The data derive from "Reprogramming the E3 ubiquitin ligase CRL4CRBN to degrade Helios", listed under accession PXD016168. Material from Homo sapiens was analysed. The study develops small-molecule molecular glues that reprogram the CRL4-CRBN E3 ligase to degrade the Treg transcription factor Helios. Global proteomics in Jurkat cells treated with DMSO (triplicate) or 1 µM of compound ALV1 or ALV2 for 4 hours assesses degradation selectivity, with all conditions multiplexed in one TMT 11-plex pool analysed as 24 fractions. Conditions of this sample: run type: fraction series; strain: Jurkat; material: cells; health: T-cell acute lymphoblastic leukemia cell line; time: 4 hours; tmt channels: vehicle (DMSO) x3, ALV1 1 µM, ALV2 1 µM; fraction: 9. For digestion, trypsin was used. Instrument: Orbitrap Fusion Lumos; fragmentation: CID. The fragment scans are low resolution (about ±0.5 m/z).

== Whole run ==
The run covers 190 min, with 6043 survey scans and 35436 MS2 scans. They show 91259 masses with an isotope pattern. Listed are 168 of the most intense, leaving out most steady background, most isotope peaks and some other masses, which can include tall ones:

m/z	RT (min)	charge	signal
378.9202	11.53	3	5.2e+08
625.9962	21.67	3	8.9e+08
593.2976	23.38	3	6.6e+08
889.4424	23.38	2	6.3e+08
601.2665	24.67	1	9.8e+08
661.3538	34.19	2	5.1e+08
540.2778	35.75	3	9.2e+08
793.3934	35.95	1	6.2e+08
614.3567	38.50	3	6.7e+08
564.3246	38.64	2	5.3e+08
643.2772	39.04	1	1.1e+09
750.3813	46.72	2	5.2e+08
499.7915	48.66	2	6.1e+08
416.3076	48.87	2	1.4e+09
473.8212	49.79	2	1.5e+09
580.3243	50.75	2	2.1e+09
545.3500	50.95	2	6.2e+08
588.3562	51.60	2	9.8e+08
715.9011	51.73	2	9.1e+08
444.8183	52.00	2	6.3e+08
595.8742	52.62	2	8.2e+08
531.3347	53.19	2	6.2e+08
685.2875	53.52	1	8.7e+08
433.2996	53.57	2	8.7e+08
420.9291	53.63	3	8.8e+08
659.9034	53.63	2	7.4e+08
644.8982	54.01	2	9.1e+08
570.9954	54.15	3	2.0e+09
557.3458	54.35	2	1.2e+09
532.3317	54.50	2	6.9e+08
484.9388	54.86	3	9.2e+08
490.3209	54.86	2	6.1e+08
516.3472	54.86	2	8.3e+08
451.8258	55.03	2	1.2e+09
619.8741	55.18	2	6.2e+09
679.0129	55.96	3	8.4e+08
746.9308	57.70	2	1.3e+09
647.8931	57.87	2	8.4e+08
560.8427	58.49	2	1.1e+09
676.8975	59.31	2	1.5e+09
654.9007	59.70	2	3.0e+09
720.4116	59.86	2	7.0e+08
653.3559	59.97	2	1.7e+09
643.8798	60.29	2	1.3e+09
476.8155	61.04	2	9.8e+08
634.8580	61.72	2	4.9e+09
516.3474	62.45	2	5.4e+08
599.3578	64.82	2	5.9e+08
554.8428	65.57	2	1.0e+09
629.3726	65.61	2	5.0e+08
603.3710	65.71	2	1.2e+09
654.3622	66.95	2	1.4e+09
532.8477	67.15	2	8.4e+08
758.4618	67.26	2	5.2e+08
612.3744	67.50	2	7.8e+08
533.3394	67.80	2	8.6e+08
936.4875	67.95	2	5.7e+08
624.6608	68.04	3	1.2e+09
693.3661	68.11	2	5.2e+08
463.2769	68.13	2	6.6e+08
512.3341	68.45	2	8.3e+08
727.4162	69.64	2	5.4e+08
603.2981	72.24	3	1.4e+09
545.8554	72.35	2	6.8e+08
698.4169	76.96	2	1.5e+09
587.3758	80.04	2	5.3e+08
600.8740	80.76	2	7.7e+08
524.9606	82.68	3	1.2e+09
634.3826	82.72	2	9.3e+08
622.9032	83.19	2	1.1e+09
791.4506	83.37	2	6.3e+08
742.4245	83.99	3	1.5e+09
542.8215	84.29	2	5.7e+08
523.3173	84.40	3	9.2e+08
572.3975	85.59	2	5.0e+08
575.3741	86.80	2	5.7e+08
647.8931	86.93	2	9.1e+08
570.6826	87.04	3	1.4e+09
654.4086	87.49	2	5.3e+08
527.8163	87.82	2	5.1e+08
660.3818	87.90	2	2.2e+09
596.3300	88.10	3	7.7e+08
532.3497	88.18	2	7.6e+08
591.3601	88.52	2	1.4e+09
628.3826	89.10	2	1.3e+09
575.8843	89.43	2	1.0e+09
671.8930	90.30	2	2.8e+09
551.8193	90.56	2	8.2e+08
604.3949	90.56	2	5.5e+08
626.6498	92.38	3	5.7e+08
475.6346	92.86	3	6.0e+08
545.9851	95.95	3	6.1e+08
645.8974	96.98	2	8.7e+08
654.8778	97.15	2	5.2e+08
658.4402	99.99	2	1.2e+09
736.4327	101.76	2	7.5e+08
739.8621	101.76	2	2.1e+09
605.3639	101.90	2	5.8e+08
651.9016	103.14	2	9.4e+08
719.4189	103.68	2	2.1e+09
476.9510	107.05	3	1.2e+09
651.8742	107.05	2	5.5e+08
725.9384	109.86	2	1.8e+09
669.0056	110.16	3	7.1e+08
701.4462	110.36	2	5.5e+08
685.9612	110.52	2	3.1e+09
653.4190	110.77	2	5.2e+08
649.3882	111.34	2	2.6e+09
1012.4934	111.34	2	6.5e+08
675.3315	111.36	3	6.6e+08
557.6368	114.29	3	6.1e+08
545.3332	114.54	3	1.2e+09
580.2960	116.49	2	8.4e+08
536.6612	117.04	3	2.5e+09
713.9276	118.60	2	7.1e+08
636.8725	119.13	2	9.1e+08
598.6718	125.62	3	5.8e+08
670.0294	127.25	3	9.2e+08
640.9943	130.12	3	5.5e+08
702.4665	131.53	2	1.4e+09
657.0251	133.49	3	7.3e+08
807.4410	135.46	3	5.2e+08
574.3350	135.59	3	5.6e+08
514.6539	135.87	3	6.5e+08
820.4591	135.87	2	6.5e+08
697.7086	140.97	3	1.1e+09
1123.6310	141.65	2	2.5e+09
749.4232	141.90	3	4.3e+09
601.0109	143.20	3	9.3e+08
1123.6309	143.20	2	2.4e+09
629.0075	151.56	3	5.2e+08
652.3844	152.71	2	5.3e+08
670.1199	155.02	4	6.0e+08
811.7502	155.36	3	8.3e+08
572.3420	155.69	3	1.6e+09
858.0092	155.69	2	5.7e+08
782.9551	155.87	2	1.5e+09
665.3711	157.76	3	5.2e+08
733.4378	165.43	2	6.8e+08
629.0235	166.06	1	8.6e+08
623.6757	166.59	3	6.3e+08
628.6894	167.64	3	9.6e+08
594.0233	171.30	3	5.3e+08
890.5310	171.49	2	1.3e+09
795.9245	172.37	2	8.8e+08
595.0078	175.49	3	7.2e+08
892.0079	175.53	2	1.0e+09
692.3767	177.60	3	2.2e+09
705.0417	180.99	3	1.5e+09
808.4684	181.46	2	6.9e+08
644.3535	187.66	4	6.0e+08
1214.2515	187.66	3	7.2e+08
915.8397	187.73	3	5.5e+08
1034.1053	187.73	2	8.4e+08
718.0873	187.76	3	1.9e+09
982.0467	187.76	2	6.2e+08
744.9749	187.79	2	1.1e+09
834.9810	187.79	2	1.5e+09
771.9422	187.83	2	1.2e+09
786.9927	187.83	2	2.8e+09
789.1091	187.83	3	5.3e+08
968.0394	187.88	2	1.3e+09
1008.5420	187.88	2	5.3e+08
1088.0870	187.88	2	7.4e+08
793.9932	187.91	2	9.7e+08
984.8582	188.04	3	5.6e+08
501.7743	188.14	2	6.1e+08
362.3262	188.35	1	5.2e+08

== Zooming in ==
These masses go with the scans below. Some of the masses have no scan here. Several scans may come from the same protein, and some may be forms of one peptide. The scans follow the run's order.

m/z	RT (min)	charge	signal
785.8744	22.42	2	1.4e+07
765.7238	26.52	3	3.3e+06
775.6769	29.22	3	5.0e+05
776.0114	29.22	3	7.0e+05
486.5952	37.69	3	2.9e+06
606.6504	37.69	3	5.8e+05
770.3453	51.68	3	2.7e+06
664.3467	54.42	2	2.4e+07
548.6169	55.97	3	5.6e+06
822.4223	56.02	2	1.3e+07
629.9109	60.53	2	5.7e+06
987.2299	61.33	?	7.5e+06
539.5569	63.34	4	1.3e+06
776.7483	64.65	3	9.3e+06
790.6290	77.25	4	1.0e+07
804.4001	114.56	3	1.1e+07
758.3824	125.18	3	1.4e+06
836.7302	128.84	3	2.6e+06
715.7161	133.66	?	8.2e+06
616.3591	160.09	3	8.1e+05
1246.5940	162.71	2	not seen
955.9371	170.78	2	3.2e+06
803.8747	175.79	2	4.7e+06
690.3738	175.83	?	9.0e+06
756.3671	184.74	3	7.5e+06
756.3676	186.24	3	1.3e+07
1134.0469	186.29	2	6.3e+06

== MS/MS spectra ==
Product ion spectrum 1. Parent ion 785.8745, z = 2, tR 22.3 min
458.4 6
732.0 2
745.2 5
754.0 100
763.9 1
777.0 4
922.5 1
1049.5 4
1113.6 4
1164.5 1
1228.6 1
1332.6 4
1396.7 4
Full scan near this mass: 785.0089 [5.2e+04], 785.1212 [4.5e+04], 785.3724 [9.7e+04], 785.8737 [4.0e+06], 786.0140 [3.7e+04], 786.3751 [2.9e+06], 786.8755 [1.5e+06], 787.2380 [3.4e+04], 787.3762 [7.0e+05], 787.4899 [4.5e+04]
Assignment: (+229.16)-LDTM(+15.99)NTTC(+57.02)VDR (prob. 90%)
Ions assigned: 458.4 (b_2), 777.0 (prec-H2O++), 1113.6 (y_9), 1164.5 (b_8-H2O), 1228.6 (y_10), 1396.7 (b_10)

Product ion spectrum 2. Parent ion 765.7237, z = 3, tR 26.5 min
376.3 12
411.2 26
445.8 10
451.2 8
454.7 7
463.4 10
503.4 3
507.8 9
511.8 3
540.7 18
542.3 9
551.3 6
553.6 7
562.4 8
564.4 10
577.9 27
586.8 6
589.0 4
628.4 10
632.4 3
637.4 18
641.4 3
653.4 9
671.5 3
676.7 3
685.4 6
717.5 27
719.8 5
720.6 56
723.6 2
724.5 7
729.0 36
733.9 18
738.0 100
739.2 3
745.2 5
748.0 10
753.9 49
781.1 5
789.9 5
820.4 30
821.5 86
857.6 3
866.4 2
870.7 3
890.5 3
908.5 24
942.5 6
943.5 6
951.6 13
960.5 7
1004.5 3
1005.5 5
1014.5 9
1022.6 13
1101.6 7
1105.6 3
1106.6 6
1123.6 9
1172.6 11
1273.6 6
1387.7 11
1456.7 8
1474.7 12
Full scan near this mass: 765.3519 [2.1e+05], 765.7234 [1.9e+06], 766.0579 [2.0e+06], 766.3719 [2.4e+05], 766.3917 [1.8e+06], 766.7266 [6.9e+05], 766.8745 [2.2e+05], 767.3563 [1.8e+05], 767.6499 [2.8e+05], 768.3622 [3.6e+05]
Assignment: (+229.16)-TSPTTPEASATNSPC(+57.02)TSK(+229.16) (prob. 99%)
Ions assigned: 376.3 (y_1), 411.2 (y_5++), 454.7 (y_6++), 463.4 (y_2), 507.8 (b_8++), 511.8 (y_7++), 542.3 (b_9-H2O++), 551.3 (b_9++), 562.4 (y_8++), 564.4 (y_3), 577.9 (b_10-H2O++), 586.8 (b_10++), 589.0 (y_9-H2O++), 628.4 (b_11-H2O++), 632.4 (y_10-H2O++), 637.4 (b_11++), 641.4 (y_10++), 685.4 (b_12-H2O++), 717.5 (b_5), 724.5 (y_4), 729.0 (b_13-H2O++), 738.0 (b_13++), 781.1 (y_13-H2O++), 789.9 (y_13++), 821.5 (y_5), 857.6 (b_15-H2O++), 866.4 (b_15++), 890.5 (y_6-H2O), 908.5 (y_6), 943.5 (b_7), 951.6 (b_17-H2O++), 960.5 (b_17++), 1004.5 (y_7-H2O), 1005.5 (y_7-NH3), 1014.5 (b_8), 1022.6 (y_7), 1101.6 (b_9), 1105.6 (y_8-H2O), 1106.6 (y_8-NH3), 1123.6 (y_8), 1172.6 (b_10), 1273.6 (b_11), 1387.7 (b_12), 1456.7 (b_13-H2O), 1474.7 (b_13)

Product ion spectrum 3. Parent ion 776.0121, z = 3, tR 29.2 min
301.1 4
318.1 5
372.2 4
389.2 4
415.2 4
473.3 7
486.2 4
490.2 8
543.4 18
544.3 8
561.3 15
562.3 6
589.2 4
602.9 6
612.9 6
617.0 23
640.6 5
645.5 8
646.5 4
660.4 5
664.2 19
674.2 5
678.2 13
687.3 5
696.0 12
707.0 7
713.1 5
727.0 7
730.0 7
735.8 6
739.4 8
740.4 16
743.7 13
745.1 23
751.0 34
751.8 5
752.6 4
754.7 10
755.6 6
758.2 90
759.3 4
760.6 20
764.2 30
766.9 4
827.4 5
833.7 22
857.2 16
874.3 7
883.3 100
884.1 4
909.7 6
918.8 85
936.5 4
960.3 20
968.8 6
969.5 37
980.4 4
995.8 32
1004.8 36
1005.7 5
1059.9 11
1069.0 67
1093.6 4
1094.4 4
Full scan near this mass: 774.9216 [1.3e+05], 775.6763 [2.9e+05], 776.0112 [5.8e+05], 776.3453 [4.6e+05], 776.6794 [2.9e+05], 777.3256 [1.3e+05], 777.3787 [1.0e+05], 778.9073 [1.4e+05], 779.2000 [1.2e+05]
Assignment: (+229.16)-THEEEDDFGTM(+15.99)QVATAQNG as its M+1 isotope (prob. 85%); or (+229.16)-THEEEDDFGTM(+15.99)Q(+0.98)VATAQNG (prob. 10%)
Ions assigned for the first candidate: 301.1 (y_3-NH3), 318.1 (y_3), 372.2 (y_4-NH3), 389.2 (y_4), 490.2 (y_5), 543.4 (b_7++), 561.3 (y_6), 562.3 (y_6 13C), 617.0 (b_8++), 645.5 (b_9++), 660.4 (y_7), 696.0 (b_10++), 760.6 (b_11-H2O++), 833.7 (b_12++), 883.3 (b_13++), 918.8 (b_14++), 960.3 (b_15-H2O++ or b_15-NH3++), 1004.8 (b_16++), 1059.9 (b_17-NH3++ or b_17-H2O++), 1069.0 (b_17++), 1093.6 (y_11)

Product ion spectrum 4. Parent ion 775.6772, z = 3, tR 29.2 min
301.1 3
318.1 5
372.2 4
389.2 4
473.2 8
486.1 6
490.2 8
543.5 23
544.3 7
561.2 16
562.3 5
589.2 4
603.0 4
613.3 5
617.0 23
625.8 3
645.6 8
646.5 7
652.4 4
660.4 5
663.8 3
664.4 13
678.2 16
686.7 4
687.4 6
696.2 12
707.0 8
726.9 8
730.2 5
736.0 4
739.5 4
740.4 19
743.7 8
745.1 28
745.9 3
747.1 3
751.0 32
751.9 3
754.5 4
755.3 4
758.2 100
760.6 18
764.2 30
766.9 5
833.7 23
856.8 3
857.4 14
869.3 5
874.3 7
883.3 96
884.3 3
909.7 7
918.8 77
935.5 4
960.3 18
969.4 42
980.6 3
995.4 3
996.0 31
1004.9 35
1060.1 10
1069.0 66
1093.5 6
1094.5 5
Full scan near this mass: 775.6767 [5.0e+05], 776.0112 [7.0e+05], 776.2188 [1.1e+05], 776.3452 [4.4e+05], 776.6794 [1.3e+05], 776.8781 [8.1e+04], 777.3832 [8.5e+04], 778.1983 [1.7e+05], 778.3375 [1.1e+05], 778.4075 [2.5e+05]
Assignment: (+229.16)-THEEEDDFGTM(+15.99)QVATAQNG (prob. 99%)
Ions assigned: 301.1 (y_3-NH3), 318.1 (y_3), 372.2 (y_4-NH3), 389.2 (y_4), 473.2 (y_5-NH3), 490.2 (y_5), 543.5 (b_7++), 544.3 (y_6-NH3), 561.2 (y_6), 562.3 (y_6 13C), 617.0 (b_8++), 660.4 (y_7), 696.2 (b_10++), 760.6 (b_11-H2O++), 833.7 (b_12++), 883.3 (b_13++), 918.8 (b_14++), 935.5 (y_9), 960.3 (b_15-H2O++ or b_15-NH3++), 969.4 (b_15++), 1004.9 (b_16++), 1069.0 (b_17++), 1093.5 (y_11), 1094.5 (y_11 13C)

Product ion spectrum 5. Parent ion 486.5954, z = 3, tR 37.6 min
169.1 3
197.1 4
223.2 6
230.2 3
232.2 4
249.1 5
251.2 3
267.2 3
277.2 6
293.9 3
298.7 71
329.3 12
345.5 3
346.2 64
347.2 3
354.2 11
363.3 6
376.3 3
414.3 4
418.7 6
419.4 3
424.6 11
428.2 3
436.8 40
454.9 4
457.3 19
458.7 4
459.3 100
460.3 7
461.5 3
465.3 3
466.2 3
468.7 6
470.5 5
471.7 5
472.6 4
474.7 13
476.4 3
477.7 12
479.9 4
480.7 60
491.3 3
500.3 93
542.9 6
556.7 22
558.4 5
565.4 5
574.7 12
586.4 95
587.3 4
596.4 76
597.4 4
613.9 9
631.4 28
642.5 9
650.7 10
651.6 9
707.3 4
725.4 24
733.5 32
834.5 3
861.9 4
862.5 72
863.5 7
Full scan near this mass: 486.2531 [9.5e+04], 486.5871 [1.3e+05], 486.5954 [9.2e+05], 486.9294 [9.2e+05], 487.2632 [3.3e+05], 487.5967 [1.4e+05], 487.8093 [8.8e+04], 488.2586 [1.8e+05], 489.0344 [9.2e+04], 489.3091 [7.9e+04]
Assignment: (+229.16)-VQEFEHINGR (prob. 99%)
Ions assigned: 230.2 (y_4++), 232.2 (y_2), 298.7 (y_5++), 329.3 (b_1), 346.2 (y_3), 354.2 (y_6-H2O++), 363.3 (y_6++), 436.8 (y_7++), 457.3 (b_2), 459.3 (y_4), 460.3 (y_4 13C), 480.7 (prec-H2O+++), 500.3 (b_6++), 558.4 (a_3), 565.4 (y_9++), 586.4 (b_3), 587.3 (b_3 13C), 596.4 (y_5), 597.4 (y_5 13C), 613.9 (b_8++), 642.5 (b_9++), 725.4 (y_6), 733.5 (b_4), 862.5 (b_5), 863.5 (b_5 13C)

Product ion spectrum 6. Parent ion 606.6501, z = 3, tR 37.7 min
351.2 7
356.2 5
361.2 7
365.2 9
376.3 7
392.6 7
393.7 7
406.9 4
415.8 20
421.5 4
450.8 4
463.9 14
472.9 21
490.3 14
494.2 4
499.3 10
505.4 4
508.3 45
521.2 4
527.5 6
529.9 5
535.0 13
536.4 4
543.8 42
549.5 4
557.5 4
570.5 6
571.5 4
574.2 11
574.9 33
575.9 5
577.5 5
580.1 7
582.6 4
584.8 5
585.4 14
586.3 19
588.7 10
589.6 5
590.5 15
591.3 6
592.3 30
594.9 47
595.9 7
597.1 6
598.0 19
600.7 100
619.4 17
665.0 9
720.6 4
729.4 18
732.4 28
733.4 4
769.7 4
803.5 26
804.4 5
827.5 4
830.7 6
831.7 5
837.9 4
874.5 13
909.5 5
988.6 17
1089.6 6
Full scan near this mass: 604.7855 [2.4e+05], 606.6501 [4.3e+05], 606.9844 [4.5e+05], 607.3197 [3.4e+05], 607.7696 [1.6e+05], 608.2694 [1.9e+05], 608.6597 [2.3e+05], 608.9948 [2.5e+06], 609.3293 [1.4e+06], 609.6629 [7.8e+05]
Assignment: (+229.16)-QFSHTNAALEEVSR (prob. 99%)
Ions assigned: 361.2 (y_3), 365.2 (b_4++), 415.8 (b_5++), 472.9 (b_6++), 490.3 (y_4), 499.3 (b_7-H2O++), 505.4 (b_2), 508.3 (b_7++), 535.0 (b_8-H2O++), 543.8 (b_8++), 619.4 (y_5), 665.0 (b_10++), 729.4 (b_4 or b_11++), 732.4 (y_6), 733.4 (y_6 13C), 803.5 (y_7), 804.4 (y_7 13C), 874.5 (y_8), 988.6 (y_9), 1089.6 (y_10)

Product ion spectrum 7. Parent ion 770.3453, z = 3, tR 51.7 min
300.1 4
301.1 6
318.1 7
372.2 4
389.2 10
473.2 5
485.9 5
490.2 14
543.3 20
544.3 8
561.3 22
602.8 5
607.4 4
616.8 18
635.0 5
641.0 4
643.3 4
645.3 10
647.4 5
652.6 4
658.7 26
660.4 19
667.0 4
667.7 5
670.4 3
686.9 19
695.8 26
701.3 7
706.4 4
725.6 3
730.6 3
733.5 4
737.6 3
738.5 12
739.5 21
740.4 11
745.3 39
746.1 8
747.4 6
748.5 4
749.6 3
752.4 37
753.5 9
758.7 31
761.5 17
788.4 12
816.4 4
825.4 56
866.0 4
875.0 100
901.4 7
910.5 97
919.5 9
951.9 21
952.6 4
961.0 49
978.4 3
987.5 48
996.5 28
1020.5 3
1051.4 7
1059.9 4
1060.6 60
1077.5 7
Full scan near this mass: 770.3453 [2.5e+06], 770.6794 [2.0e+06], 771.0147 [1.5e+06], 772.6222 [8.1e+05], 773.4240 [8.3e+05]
Relative to scan 4, this peptide measures about 16.00 Da lighter. Shared peaks include that scan's b_8++, b_10++, y_3, y_4, y_5, y_6 and y_7. Moved by the same mass, divided by the ion's charge: scan 4's b_12++ to 825.4, b_13++ to 875.0, b_14++ to 910.5, b_15++ to 961.0, b_16++ to 996.5.
Assignment: (+229.16)-THEEEDDFGTMQVATAQNG (prob. 99%)
Ions assigned: 300.1 (y_3-H2O), 301.1 (y_3-NH3), 318.1 (y_3), 372.2 (y_4-NH3), 389.2 (y_4), 490.2 (y_5), 543.3 (b_7++ or y_6-H2O), 561.3 (y_6), 616.8 (b_8++), 645.3 (b_9++), 660.4 (y_7), 686.9 (b_10-H2O++), 695.8 (b_10++), 752.4 (b_11-H2O++), 761.5 (b_11++), 788.4 (y_8), 825.4 (b_12++), 875.0 (b_13++), 910.5 (b_14++), 919.5 (y_9), 951.9 (b_15-H2O++), 961.0 (b_15++), 987.5 (b_16-H2O++), 996.5 (b_16++), 1020.5 (y_10), 1060.6 (b_17++), 1077.5 (y_11)

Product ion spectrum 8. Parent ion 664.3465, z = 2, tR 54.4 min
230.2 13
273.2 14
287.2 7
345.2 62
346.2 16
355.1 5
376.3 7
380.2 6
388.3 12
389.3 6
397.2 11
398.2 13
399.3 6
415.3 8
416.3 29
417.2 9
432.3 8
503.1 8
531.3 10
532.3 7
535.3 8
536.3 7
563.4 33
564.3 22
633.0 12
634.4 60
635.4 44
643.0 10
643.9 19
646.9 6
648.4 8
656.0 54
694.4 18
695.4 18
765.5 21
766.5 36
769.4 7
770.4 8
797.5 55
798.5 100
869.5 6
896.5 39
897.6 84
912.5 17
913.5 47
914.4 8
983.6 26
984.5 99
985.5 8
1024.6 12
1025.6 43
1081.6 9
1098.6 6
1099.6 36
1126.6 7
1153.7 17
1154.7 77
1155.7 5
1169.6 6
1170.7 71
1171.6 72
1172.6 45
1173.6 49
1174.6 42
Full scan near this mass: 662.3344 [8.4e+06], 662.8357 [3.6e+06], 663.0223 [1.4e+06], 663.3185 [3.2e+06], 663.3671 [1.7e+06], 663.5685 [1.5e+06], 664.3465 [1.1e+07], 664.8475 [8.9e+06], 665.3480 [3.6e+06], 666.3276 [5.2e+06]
Assignment: (+229.16)-DAFAYVQER (prob. 99%)
Ions assigned: 287.2 (y_2-NH3), 345.2 (b_1), 388.3 (a_2), 398.2 (b_2-H2O), 415.3 (y_3-NH3), 416.3 (b_2), 417.2 (b_2 13C), 432.3 (y_3), 531.3 (y_4), 535.3 (a_3), 563.4 (b_3), 634.4 (b_4), 694.4 (y_5), 765.5 (y_6), 769.4 (a_5), 797.5 (b_5), 896.5 (b_6), 912.5 (y_7), 983.6 (y_8), 1024.6 (b_7), 1153.7 (b_8)

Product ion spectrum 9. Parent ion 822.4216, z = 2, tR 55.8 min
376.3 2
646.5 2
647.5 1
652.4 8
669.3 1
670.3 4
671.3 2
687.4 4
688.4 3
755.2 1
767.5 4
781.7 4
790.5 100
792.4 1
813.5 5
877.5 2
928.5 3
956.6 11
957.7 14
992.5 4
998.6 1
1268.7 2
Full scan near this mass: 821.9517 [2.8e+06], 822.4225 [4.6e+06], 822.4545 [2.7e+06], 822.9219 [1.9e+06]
Assignment: (+229.16)-ASLM(+15.99)NDDFEK(+229.16) (prob. 90%)
Ions assigned: 376.3 (y_1), 652.4 (y_3), 767.5 (y_4), 813.5 (prec-H2O++), 877.5 (b_6), 992.5 (b_7), 1268.7 (b_9)

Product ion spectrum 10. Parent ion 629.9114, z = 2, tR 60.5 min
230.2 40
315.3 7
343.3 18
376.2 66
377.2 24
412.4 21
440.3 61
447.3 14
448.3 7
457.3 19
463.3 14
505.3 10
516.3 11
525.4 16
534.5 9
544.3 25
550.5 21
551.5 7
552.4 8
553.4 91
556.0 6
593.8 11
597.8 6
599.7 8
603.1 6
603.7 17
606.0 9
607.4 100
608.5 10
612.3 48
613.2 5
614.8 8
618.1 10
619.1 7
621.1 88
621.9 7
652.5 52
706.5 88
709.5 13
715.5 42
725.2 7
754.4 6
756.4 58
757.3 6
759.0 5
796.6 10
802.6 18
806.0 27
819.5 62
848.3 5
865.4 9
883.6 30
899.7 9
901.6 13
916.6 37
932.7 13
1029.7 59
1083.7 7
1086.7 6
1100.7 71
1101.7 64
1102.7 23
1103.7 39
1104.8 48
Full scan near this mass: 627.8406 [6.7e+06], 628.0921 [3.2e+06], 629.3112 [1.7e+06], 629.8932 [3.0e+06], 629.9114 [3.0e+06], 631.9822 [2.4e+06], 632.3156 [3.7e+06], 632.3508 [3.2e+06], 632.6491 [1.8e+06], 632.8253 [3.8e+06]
Assignment: (+229.16)-PIIVGSSK(+229.16) (prob. 99%)
Ions assigned: 376.2 (y_1), 377.2 (y_1 13C), 412.4 (a_2), 440.3 (b_2), 463.3 (y_2), 525.4 (a_3), 550.5 (y_3), 551.5 (y_3 13C), 553.4 (b_3), 607.4 (y_4), 608.5 (y_4 13C), 621.1 (prec-H2O++), 652.5 (b_4), 706.5 (y_5), 709.5 (b_5), 796.6 (b_6), 802.6 (y_6-NH3), 819.5 (y_6), 883.6 (b_7), 932.7 (y_7)

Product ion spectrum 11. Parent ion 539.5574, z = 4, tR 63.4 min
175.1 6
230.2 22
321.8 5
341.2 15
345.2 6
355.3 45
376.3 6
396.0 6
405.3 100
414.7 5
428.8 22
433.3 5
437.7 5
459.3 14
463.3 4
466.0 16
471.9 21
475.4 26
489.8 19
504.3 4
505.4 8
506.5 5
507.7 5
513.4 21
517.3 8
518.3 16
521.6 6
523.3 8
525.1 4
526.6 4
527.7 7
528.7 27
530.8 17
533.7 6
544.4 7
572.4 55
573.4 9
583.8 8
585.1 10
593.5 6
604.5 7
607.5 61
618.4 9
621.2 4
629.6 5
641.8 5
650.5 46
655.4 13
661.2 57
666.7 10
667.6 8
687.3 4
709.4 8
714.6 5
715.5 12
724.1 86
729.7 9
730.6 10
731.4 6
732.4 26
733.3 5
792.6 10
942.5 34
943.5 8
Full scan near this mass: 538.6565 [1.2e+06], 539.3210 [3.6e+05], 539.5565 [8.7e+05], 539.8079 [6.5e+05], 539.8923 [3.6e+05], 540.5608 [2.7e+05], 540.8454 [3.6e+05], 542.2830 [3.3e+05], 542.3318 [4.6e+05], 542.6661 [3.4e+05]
Assignment: (+229.16)-DNIHFK(+229.16)PINTNLDR (prob. 99%)
Ions assigned: 175.1 (y_1), 230.2 (b_2++), 345.2 (b_1), 355.3 (b_4++), 428.8 (b_5++), 459.3 (b_2), 471.9 (y_8++), 475.4 (b_8+++), 513.4 (b_9+++), 517.3 (y_4), 528.7 (y_11+++), 544.4 (a_3), 572.4 (b_3), 573.4 (b_3 13C), 585.1 (b_11+++), 607.5 (b_6++), 618.4 (y_5), 650.5 (y_9++), 661.2 (b_13+++), 709.4 (b_4), 724.1 (y_10++), 732.4 (y_6), 733.3 (y_6 13C), 792.6 (y_11++), 942.5 (y_8), 943.5 (y_8 13C)

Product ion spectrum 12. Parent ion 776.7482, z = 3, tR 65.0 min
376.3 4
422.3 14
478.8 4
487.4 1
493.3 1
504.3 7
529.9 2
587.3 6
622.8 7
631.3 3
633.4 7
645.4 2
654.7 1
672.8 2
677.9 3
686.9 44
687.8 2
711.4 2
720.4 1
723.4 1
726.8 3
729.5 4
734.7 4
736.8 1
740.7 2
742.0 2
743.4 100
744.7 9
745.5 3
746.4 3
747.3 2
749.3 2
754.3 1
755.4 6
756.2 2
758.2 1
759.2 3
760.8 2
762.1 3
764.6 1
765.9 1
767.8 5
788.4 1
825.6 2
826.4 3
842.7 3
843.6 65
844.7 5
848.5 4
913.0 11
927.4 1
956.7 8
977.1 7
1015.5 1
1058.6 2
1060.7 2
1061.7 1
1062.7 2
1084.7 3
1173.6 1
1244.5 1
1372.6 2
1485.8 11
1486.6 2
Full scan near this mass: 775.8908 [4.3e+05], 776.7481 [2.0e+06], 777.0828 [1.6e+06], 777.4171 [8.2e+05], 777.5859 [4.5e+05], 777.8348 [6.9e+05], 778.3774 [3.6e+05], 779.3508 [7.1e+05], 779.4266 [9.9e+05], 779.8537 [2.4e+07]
Assignment: (+229.16)-HSQSM(+15.99)IEDAQLPLEQK(+229.16) (prob. 99%)
Ions assigned: 376.3 (y_1), 422.3 (y_5++), 478.8 (y_6++), 504.3 (y_2), 587.3 (b_8++), 622.8 (b_9++), 633.4 (y_3), 677.9 (b_10-H2O++), 686.9 (b_10++), 729.5 (y_4-NH3), 743.4 (b_11++), 746.4 (y_4), 843.6 (y_5), 844.7 (y_5 13C), 848.5 (b_13++), 913.0 (b_14++), 956.7 (y_6), 977.1 (b_15++), 1084.7 (y_7), 1173.6 (b_8), 1372.6 (b_10), 1485.8 (b_11), 1486.6 (b_11 13C)

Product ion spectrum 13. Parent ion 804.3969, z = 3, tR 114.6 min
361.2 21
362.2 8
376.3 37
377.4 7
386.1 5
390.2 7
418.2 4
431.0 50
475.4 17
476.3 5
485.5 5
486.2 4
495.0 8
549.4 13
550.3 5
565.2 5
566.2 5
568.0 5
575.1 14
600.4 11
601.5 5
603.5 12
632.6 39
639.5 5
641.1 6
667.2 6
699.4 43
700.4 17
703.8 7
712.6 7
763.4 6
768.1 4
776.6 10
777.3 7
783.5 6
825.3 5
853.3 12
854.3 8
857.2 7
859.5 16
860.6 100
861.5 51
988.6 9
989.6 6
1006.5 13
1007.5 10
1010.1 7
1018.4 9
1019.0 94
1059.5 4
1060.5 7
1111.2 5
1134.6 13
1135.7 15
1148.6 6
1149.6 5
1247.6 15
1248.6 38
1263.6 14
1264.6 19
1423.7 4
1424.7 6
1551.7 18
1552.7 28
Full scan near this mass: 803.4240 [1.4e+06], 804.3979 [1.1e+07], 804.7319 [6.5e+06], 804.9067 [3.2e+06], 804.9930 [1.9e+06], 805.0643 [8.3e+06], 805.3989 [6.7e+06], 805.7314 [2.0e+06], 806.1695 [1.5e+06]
Assignment: (+229.16)-C(+57.02)PLVC(+57.02)FQEC(+57.02)QPC(+57.02)QVK(+229.16) (prob. 99%)
Ions assigned: 376.3 (y_1), 377.4 (y_1 13C), 390.2 (b_1), 431.0 (y_5++), 475.4 (y_2), 476.3 (y_2 13C), 568.0 (b_7++), 575.1 (y_7++), 600.4 (b_3), 601.5 (b_3 13C), 603.5 (y_3), 632.6 (b_8++), 639.5 (y_8++), 699.4 (b_4), 700.4 (b_4 13C), 763.4 (y_4), 776.6 (b_10++), 857.2 (y_11++), 859.5 (b_5), 860.6 (y_5), 861.5 (y_5 13C), 988.6 (y_6), 989.6 (y_6 13C), 1006.5 (b_6), 1007.5 (b_6 13C), 1018.4 (b_14++), 1134.6 (b_7), 1148.6 (y_7), 1149.6 (y_7 13C), 1263.6 (b_8), 1423.7 (b_9), 1551.7 (b_10), 1552.7 (y_10)

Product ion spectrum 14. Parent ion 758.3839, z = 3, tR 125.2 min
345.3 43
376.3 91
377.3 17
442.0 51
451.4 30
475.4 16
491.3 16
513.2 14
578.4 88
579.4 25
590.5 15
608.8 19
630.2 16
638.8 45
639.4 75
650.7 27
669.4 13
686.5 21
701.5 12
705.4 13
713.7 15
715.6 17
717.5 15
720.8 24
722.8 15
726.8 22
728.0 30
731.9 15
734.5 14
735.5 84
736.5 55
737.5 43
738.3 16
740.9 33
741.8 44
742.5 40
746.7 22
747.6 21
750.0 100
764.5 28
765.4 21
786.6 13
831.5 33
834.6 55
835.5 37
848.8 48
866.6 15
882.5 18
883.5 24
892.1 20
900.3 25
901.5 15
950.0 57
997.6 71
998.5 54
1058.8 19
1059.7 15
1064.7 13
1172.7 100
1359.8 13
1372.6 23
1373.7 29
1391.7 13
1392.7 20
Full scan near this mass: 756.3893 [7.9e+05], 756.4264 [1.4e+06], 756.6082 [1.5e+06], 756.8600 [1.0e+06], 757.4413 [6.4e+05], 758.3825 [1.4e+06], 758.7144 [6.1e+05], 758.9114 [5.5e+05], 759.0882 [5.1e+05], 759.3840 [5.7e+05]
Assignment: (+229.16)-NYLDVYPYDHWSDK(+229.16) (prob. 99%)
Ions assigned: 376.3 (y_1), 377.3 (y_1 13C), 451.4 (y_5++), 491.3 (y_2), 578.4 (y_3), 579.4 (y_3 13C), 590.5 (y_7++), 638.8 (y_8++), 720.8 (y_9++), 735.5 (b_4), 764.5 (y_4), 848.8 (b_11++), 892.1 (b_12++), 901.5 (y_5), 997.6 (b_6), 998.5 (b_6 13C), 1372.6 (b_9)

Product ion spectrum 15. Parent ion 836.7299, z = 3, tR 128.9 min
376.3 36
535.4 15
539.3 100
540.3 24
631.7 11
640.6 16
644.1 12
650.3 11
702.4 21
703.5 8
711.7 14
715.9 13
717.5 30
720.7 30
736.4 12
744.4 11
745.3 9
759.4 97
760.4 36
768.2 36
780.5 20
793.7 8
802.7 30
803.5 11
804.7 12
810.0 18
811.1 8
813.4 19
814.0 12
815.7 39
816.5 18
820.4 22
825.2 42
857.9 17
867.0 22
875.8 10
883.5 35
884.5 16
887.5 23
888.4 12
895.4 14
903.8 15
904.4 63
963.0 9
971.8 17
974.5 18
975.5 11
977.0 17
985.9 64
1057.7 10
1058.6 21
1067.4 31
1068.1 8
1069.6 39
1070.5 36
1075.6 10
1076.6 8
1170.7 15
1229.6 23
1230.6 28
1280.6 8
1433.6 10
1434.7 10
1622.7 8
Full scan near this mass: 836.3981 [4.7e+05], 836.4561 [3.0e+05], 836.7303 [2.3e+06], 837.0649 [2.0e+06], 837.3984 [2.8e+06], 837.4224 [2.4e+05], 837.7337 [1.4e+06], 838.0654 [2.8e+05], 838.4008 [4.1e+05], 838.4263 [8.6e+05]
Assignment: (+229.16)-AAYSNFWC(+57.02)GM(+15.99)TSQGYYK(+229.16) (prob. 99%)
Ions assigned: 376.3 (y_1), 535.4 (b_3 or b_7++), 539.3 (y_2), 540.3 (y_2 13C), 640.6 (y_9++), 644.1 (b_9++), 702.4 (y_3), 703.5 (y_3 13C), 717.5 (b_10++), 720.7 (y_10++), 736.4 (b_5), 759.4 (y_4), 760.4 (y_4 13C), 768.2 (b_11++), 802.7 (b_12-H2O++), 813.4 (y_11++), 875.8 (b_13++), 883.5 (b_6), 884.5 (b_6 13C), 887.5 (y_5), 888.4 (y_5 13C), 903.8 (b_14++), 974.5 (y_6), 975.5 (y_6 13C), 985.9 (b_15++), 1067.4 (b_16++), 1075.6 (y_7), 1076.6 (y_7 13C), 1229.6 (b_8), 1433.6 (b_10), 1434.7 (b_10 13C)

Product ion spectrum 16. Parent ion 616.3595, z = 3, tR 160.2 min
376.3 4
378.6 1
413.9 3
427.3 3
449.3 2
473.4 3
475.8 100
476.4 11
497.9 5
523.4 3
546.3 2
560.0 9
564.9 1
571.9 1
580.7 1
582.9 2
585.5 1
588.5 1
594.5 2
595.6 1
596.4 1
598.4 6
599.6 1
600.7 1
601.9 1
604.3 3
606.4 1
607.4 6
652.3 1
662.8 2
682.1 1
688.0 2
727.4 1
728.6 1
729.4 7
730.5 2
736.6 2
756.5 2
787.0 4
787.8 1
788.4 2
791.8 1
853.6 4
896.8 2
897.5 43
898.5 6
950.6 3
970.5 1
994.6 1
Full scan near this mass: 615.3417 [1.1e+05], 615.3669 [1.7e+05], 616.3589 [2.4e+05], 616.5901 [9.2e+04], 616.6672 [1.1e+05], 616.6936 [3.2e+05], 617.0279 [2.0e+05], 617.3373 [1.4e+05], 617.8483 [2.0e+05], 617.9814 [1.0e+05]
Assignment: (+229.16)-APPSFPAPPPWPK(+229.16) (prob. 99%)
Ions assigned: 376.3 (y_1), 413.9 (b_6++), 427.3 (y_5++), 449.3 (b_7++), 473.4 (y_2), 475.8 (y_6++), 497.9 (b_8++), 546.3 (b_9++), 560.0 (y_8++), 688.0 (b_11++), 729.4 (b_5), 730.5 (b_5 13C), 853.6 (y_5), 897.5 (b_7), 898.5 (b_7 13C), 950.6 (y_6)

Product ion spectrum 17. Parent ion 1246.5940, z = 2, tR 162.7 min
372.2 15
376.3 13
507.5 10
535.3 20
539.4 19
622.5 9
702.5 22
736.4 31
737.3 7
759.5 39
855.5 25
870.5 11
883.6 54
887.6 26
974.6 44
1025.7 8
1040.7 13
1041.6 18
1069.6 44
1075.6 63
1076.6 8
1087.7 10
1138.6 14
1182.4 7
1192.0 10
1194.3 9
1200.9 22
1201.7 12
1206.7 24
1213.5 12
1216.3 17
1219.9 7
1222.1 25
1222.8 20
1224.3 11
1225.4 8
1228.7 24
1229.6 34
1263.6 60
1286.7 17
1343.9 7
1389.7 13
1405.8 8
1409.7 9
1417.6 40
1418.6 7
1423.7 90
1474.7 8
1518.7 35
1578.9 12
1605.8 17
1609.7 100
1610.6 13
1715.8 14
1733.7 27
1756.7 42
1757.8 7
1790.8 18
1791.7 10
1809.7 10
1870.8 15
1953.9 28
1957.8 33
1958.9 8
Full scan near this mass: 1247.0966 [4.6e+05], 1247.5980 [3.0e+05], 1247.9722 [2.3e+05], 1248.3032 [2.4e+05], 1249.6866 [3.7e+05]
Relative to scan 15, this peptide measures about 15.99 Da lighter. Shared peaks include scan 15's b_8, y_1, y_2, y_3, y_4, y_5, y_6 and y_7. Moved by the same mass: that scan's b_10 to 1417.6.
Assignment: (+229.16)-AAYSNFWC(+57.02)GMTSQGYYK(+229.16) (prob. 99%)
Ions assigned: 372.2 (b_2), 376.3 (y_1), 507.5 (a_3), 535.3 (b_3), 539.4 (y_2), 622.5 (b_4), 702.5 (y_3), 736.4 (b_5), 737.3 (b_5 13C), 759.5 (y_4), 855.5 (a_6), 870.5 (y_5-NH3), 883.6 (b_6), 887.6 (y_5), 974.6 (y_6), 1041.6 (a_7), 1069.6 (b_7), 1075.6 (y_7), 1076.6 (y_7 13C), 1087.7 (y_16-H2O++), 1206.7 (y_8), 1229.6 (b_8), 1263.6 (y_9), 1286.7 (b_9), 1389.7 (a_10), 1405.8 (y_10-H2O), 1417.6 (b_10), 1418.6 (b_10 13C), 1423.7 (y_10), 1518.7 (b_11), 1605.8 (b_12), 1609.7 (y_11), 1610.6 (y_11 13C), 1715.8 (b_13-H2O), 1733.7 (b_13), 1756.7 (y_12), 1757.8 (y_12 13C), 1790.8 (b_14), 1791.7 (b_14 13C), 1870.8 (y_13), 1953.9 (b_15), 1957.8 (y_14), 1958.9 (y_14 13C)

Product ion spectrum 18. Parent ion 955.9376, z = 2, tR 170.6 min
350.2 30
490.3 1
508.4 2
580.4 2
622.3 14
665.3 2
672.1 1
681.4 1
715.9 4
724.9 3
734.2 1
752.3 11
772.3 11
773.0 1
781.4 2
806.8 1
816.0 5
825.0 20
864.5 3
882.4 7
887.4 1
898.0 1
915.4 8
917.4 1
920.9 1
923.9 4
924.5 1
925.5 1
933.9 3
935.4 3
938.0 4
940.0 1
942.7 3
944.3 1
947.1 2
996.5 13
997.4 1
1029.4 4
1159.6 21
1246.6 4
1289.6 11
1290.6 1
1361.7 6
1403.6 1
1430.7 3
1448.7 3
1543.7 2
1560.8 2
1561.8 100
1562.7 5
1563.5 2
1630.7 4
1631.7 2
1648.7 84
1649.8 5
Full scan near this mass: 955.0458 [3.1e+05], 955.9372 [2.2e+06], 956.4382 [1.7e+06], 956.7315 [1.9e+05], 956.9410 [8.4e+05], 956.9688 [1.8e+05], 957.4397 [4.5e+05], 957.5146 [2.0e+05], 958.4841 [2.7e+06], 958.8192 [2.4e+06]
Assignment: (+229.16)-DYNPYNYSDSISPF (prob. 99%)
Ions assigned: 350.2 (y_3), 490.3 (b_2-H2O), 622.3 (b_3), 665.3 (y_6), 752.3 (y_7), 864.5 (b_5-H2O), 882.4 (b_5), 915.4 (y_8), 996.5 (b_6), 997.4 (b_6 13C), 1029.4 (y_9), 1159.6 (b_7), 1246.6 (b_8), 1289.6 (y_11), 1290.6 (y_11 13C), 1361.7 (b_9), 1430.7 (b_10-H2O), 1448.7 (b_10), 1543.7 (b_11-H2O), 1561.8 (b_11), 1562.7 (b_11 13C), 1630.7 (b_12-H2O), 1648.7 (b_12), 1649.8 (b_12 13C)

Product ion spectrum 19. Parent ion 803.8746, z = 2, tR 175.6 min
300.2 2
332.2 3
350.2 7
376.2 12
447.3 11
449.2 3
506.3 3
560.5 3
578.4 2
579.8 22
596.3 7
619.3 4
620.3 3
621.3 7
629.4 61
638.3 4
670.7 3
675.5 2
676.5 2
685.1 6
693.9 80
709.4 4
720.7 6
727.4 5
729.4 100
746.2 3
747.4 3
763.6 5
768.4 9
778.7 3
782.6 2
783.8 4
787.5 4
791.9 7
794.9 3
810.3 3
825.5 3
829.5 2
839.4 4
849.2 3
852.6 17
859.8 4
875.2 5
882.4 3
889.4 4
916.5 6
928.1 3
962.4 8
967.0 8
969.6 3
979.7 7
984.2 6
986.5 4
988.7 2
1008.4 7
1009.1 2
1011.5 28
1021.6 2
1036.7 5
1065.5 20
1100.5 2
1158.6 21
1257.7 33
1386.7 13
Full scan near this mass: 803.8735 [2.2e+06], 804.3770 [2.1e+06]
Assignment: (+229.16)-NYNFGGEFVEAM (prob. 99%)
Ions assigned: 332.2 (y_3-H2O), 350.2 (y_3), 449.2 (y_4), 578.4 (y_5-H2O), 596.3 (y_5), 621.3 (b_3), 768.4 (b_4), 794.9 (prec-H2O++), 825.5 (b_5), 839.4 (y_8), 882.4 (b_6), 986.5 (y_9), 1011.5 (b_7), 1100.5 (y_10), 1158.6 (b_8), 1257.7 (b_9), 1386.7 (b_10)

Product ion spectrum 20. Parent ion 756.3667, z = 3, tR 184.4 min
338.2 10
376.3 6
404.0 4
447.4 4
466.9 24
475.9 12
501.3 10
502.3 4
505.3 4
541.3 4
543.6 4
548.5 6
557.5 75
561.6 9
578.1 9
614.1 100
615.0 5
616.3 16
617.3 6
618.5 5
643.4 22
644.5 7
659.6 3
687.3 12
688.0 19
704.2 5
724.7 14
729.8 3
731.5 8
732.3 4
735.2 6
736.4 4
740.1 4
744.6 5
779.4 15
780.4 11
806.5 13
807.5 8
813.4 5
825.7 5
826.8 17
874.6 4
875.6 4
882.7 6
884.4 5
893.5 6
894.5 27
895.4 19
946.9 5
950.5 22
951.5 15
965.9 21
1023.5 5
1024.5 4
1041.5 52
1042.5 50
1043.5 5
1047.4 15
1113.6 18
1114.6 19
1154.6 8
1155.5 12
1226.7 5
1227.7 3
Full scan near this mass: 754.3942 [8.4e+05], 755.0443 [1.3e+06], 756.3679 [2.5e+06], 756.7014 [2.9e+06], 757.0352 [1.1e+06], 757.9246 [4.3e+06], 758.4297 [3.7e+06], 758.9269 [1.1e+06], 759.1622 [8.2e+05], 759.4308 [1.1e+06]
Assignment: (+229.16)-AASAIYSGYIFDYDYYR (prob. 99%)
Ions assigned: 338.2 (y_2), 466.9 (b_8-H2O++), 475.9 (b_8++), 501.3 (y_3), 502.3 (y_3 13C), 557.5 (b_9++), 578.1 (y_8++), 614.1 (b_10++), 616.3 (y_4), 617.3 (y_4 13C), 643.4 (b_5), 644.5 (b_5 13C), 659.6 (y_9++), 687.3 (b_11++), 688.0 (y_10++), 731.5 (y_11++), 779.4 (y_5), 806.5 (b_6), 807.5 (b_6 13C), 826.8 (b_13++), 893.5 (b_7), 894.5 (y_6), 895.4 (y_6 13C), 950.5 (b_8), 951.5 (b_8 13C), 965.9 (b_15++), 1023.5 (y_7-H2O), 1041.5 (y_7), 1047.4 (b_16++), 1113.6 (b_9), 1154.6 (y_8), 1226.7 (b_10), 1227.7 (b_10 13C)

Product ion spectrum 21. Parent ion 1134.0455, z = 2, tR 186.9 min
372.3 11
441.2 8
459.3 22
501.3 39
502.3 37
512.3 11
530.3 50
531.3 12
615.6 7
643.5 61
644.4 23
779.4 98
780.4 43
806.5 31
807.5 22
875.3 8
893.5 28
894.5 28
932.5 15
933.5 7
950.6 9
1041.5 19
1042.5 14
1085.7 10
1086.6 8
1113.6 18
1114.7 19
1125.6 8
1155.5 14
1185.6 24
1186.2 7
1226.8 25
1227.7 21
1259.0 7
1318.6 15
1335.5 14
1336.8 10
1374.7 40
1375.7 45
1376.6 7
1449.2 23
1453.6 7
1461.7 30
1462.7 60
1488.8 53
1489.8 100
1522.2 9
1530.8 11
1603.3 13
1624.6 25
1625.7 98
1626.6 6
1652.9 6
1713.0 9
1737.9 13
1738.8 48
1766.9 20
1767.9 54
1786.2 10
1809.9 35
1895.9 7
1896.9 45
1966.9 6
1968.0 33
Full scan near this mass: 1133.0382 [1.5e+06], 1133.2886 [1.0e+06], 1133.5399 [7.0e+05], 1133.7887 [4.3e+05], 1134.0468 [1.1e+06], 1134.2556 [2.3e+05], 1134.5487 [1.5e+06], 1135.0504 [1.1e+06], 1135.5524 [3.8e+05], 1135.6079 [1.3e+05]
The same neutral mass as scan 20, at another charge, but 3 min later. Shared peaks include that scan's b_7, b_8, b_9, b_10, y_3, y_5, y_6 and y_7.
Assignment: (+229.16)-AASAIYSGYIFDYDYYR (prob. 99%)
Ions assigned: 372.3 (b_2), 441.2 (b_3-H2O), 459.3 (b_3), 501.3 (y_3), 512.3 (b_4-H2O), 530.3 (b_4), 531.3 (b_4 13C), 615.6 (a_5), 643.5 (b_5), 644.4 (b_5 13C), 779.4 (y_5), 780.4 (y_5 13C), 806.5 (b_6), 893.5 (b_7), 894.5 (y_6), 932.5 (b_8-H2O), 950.6 (b_8), 1041.5 (y_7), 1042.5 (y_7 13C), 1085.7 (a_9), 1113.6 (b_9), 1226.8 (b_10), 1227.7 (b_10 13C), 1374.7 (y_10), 1461.7 (y_11), 1488.8 (b_12), 1624.6 (y_12), 1737.9 (y_13), 1766.9 (b_14), 1895.9 (y_15), 1966.9 (y_16)

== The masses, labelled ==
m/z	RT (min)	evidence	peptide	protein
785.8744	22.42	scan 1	(+229.16)-LDTM(+15.99)NTTC(+57.02)VDR	NCBP1
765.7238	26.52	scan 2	(+229.16)-TSPTTPEASATNSPC(+57.02)TSK(+229.16)	CHD3
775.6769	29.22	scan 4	(+229.16)-THEEEDDFGTM(+15.99)QVATAQNG	STYX
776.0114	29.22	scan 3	(+229.16)-THEEEDDFGTM(+15.99)QVATAQNG as its M+1 isotope	STYX
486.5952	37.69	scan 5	(+229.16)-VQEFEHINGR	CHD3
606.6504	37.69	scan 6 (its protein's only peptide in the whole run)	(+229.16)-QFSHTNAALEEVSR	RTN3 (rests on one peptide)
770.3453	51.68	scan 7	(+229.16)-THEEEDDFGTMQVATAQNG	STYX
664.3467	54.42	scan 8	(+229.16)-DAFAYVQER	STYX
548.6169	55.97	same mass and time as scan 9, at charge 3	(+229.16)-ASLM(+15.99)NDDFEK(+229.16)	PACSIN2
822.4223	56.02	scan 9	(+229.16)-ASLM(+15.99)NDDFEK(+229.16)	PACSIN2
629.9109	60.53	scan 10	(+229.16)-PIIVGSSK(+229.16)	MTMR6
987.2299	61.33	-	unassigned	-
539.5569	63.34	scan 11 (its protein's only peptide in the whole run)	(+229.16)-DNIHFK(+229.16)PINTNLDR	ZNF280B (rests on one peptide)
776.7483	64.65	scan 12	(+229.16)-HSQSM(+15.99)IEDAQLPLEQK(+229.16)	IQGAP2
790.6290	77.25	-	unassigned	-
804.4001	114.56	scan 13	(+229.16)-C(+57.02)PLVC(+57.02)FQEC(+57.02)QPC(+57.02)QVK(+229.16)	ZNFX1
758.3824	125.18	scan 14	(+229.16)-NYLDVYPYDHWSDK(+229.16)	TOP3A
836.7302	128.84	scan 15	(+229.16)-AAYSNFWC(+57.02)GM(+15.99)TSQGYYK(+229.16)	COLGALT1
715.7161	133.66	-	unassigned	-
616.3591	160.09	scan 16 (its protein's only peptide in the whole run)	(+229.16)-APPSFPAPPPWPK(+229.16)	FBRSL1 (rests on one peptide)
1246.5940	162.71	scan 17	(+229.16)-AAYSNFWC(+57.02)GMTSQGYYK(+229.16)	COLGALT1
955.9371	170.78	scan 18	(+229.16)-DYNPYNYSDSISPF	CLASP2
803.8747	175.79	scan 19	(+229.16)-NYNFGGEFVEAM	NCBP1
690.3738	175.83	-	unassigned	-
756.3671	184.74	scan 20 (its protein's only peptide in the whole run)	(+229.16)-AASAIYSGYIFDYDYYR	RALY (rests on one peptide)
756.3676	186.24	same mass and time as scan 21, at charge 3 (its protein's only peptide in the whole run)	(+229.16)-AASAIYSGYIFDYDYYR	RALY (rests on one peptide)
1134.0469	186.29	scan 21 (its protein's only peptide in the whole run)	(+229.16)-AASAIYSGYIFDYDYYR	RALY (rests on one peptide)

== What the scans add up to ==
- Scans 1 and 19: 2 peptides of Nuclear cap-binding protein subunit 1 (NCBP1, Q09161). These scans cover residues 97-108 and 402-412 of its 790 residues.
- Scans 2 and 5: 2 peptides of Chromodomain-helicase-DNA-binding protein 3 (CHD3, Q12873). These scans cover residues 1502-1511 and 1537-1554 of its 2000 residues.
- Scans 3, 4, 7 and 8: 2 peptides of Serine/threonine/tyrosine-interacting protein (STYX, Q8WUJ0). These scans cover residues 145-153 and 205-223 of its 223 residues.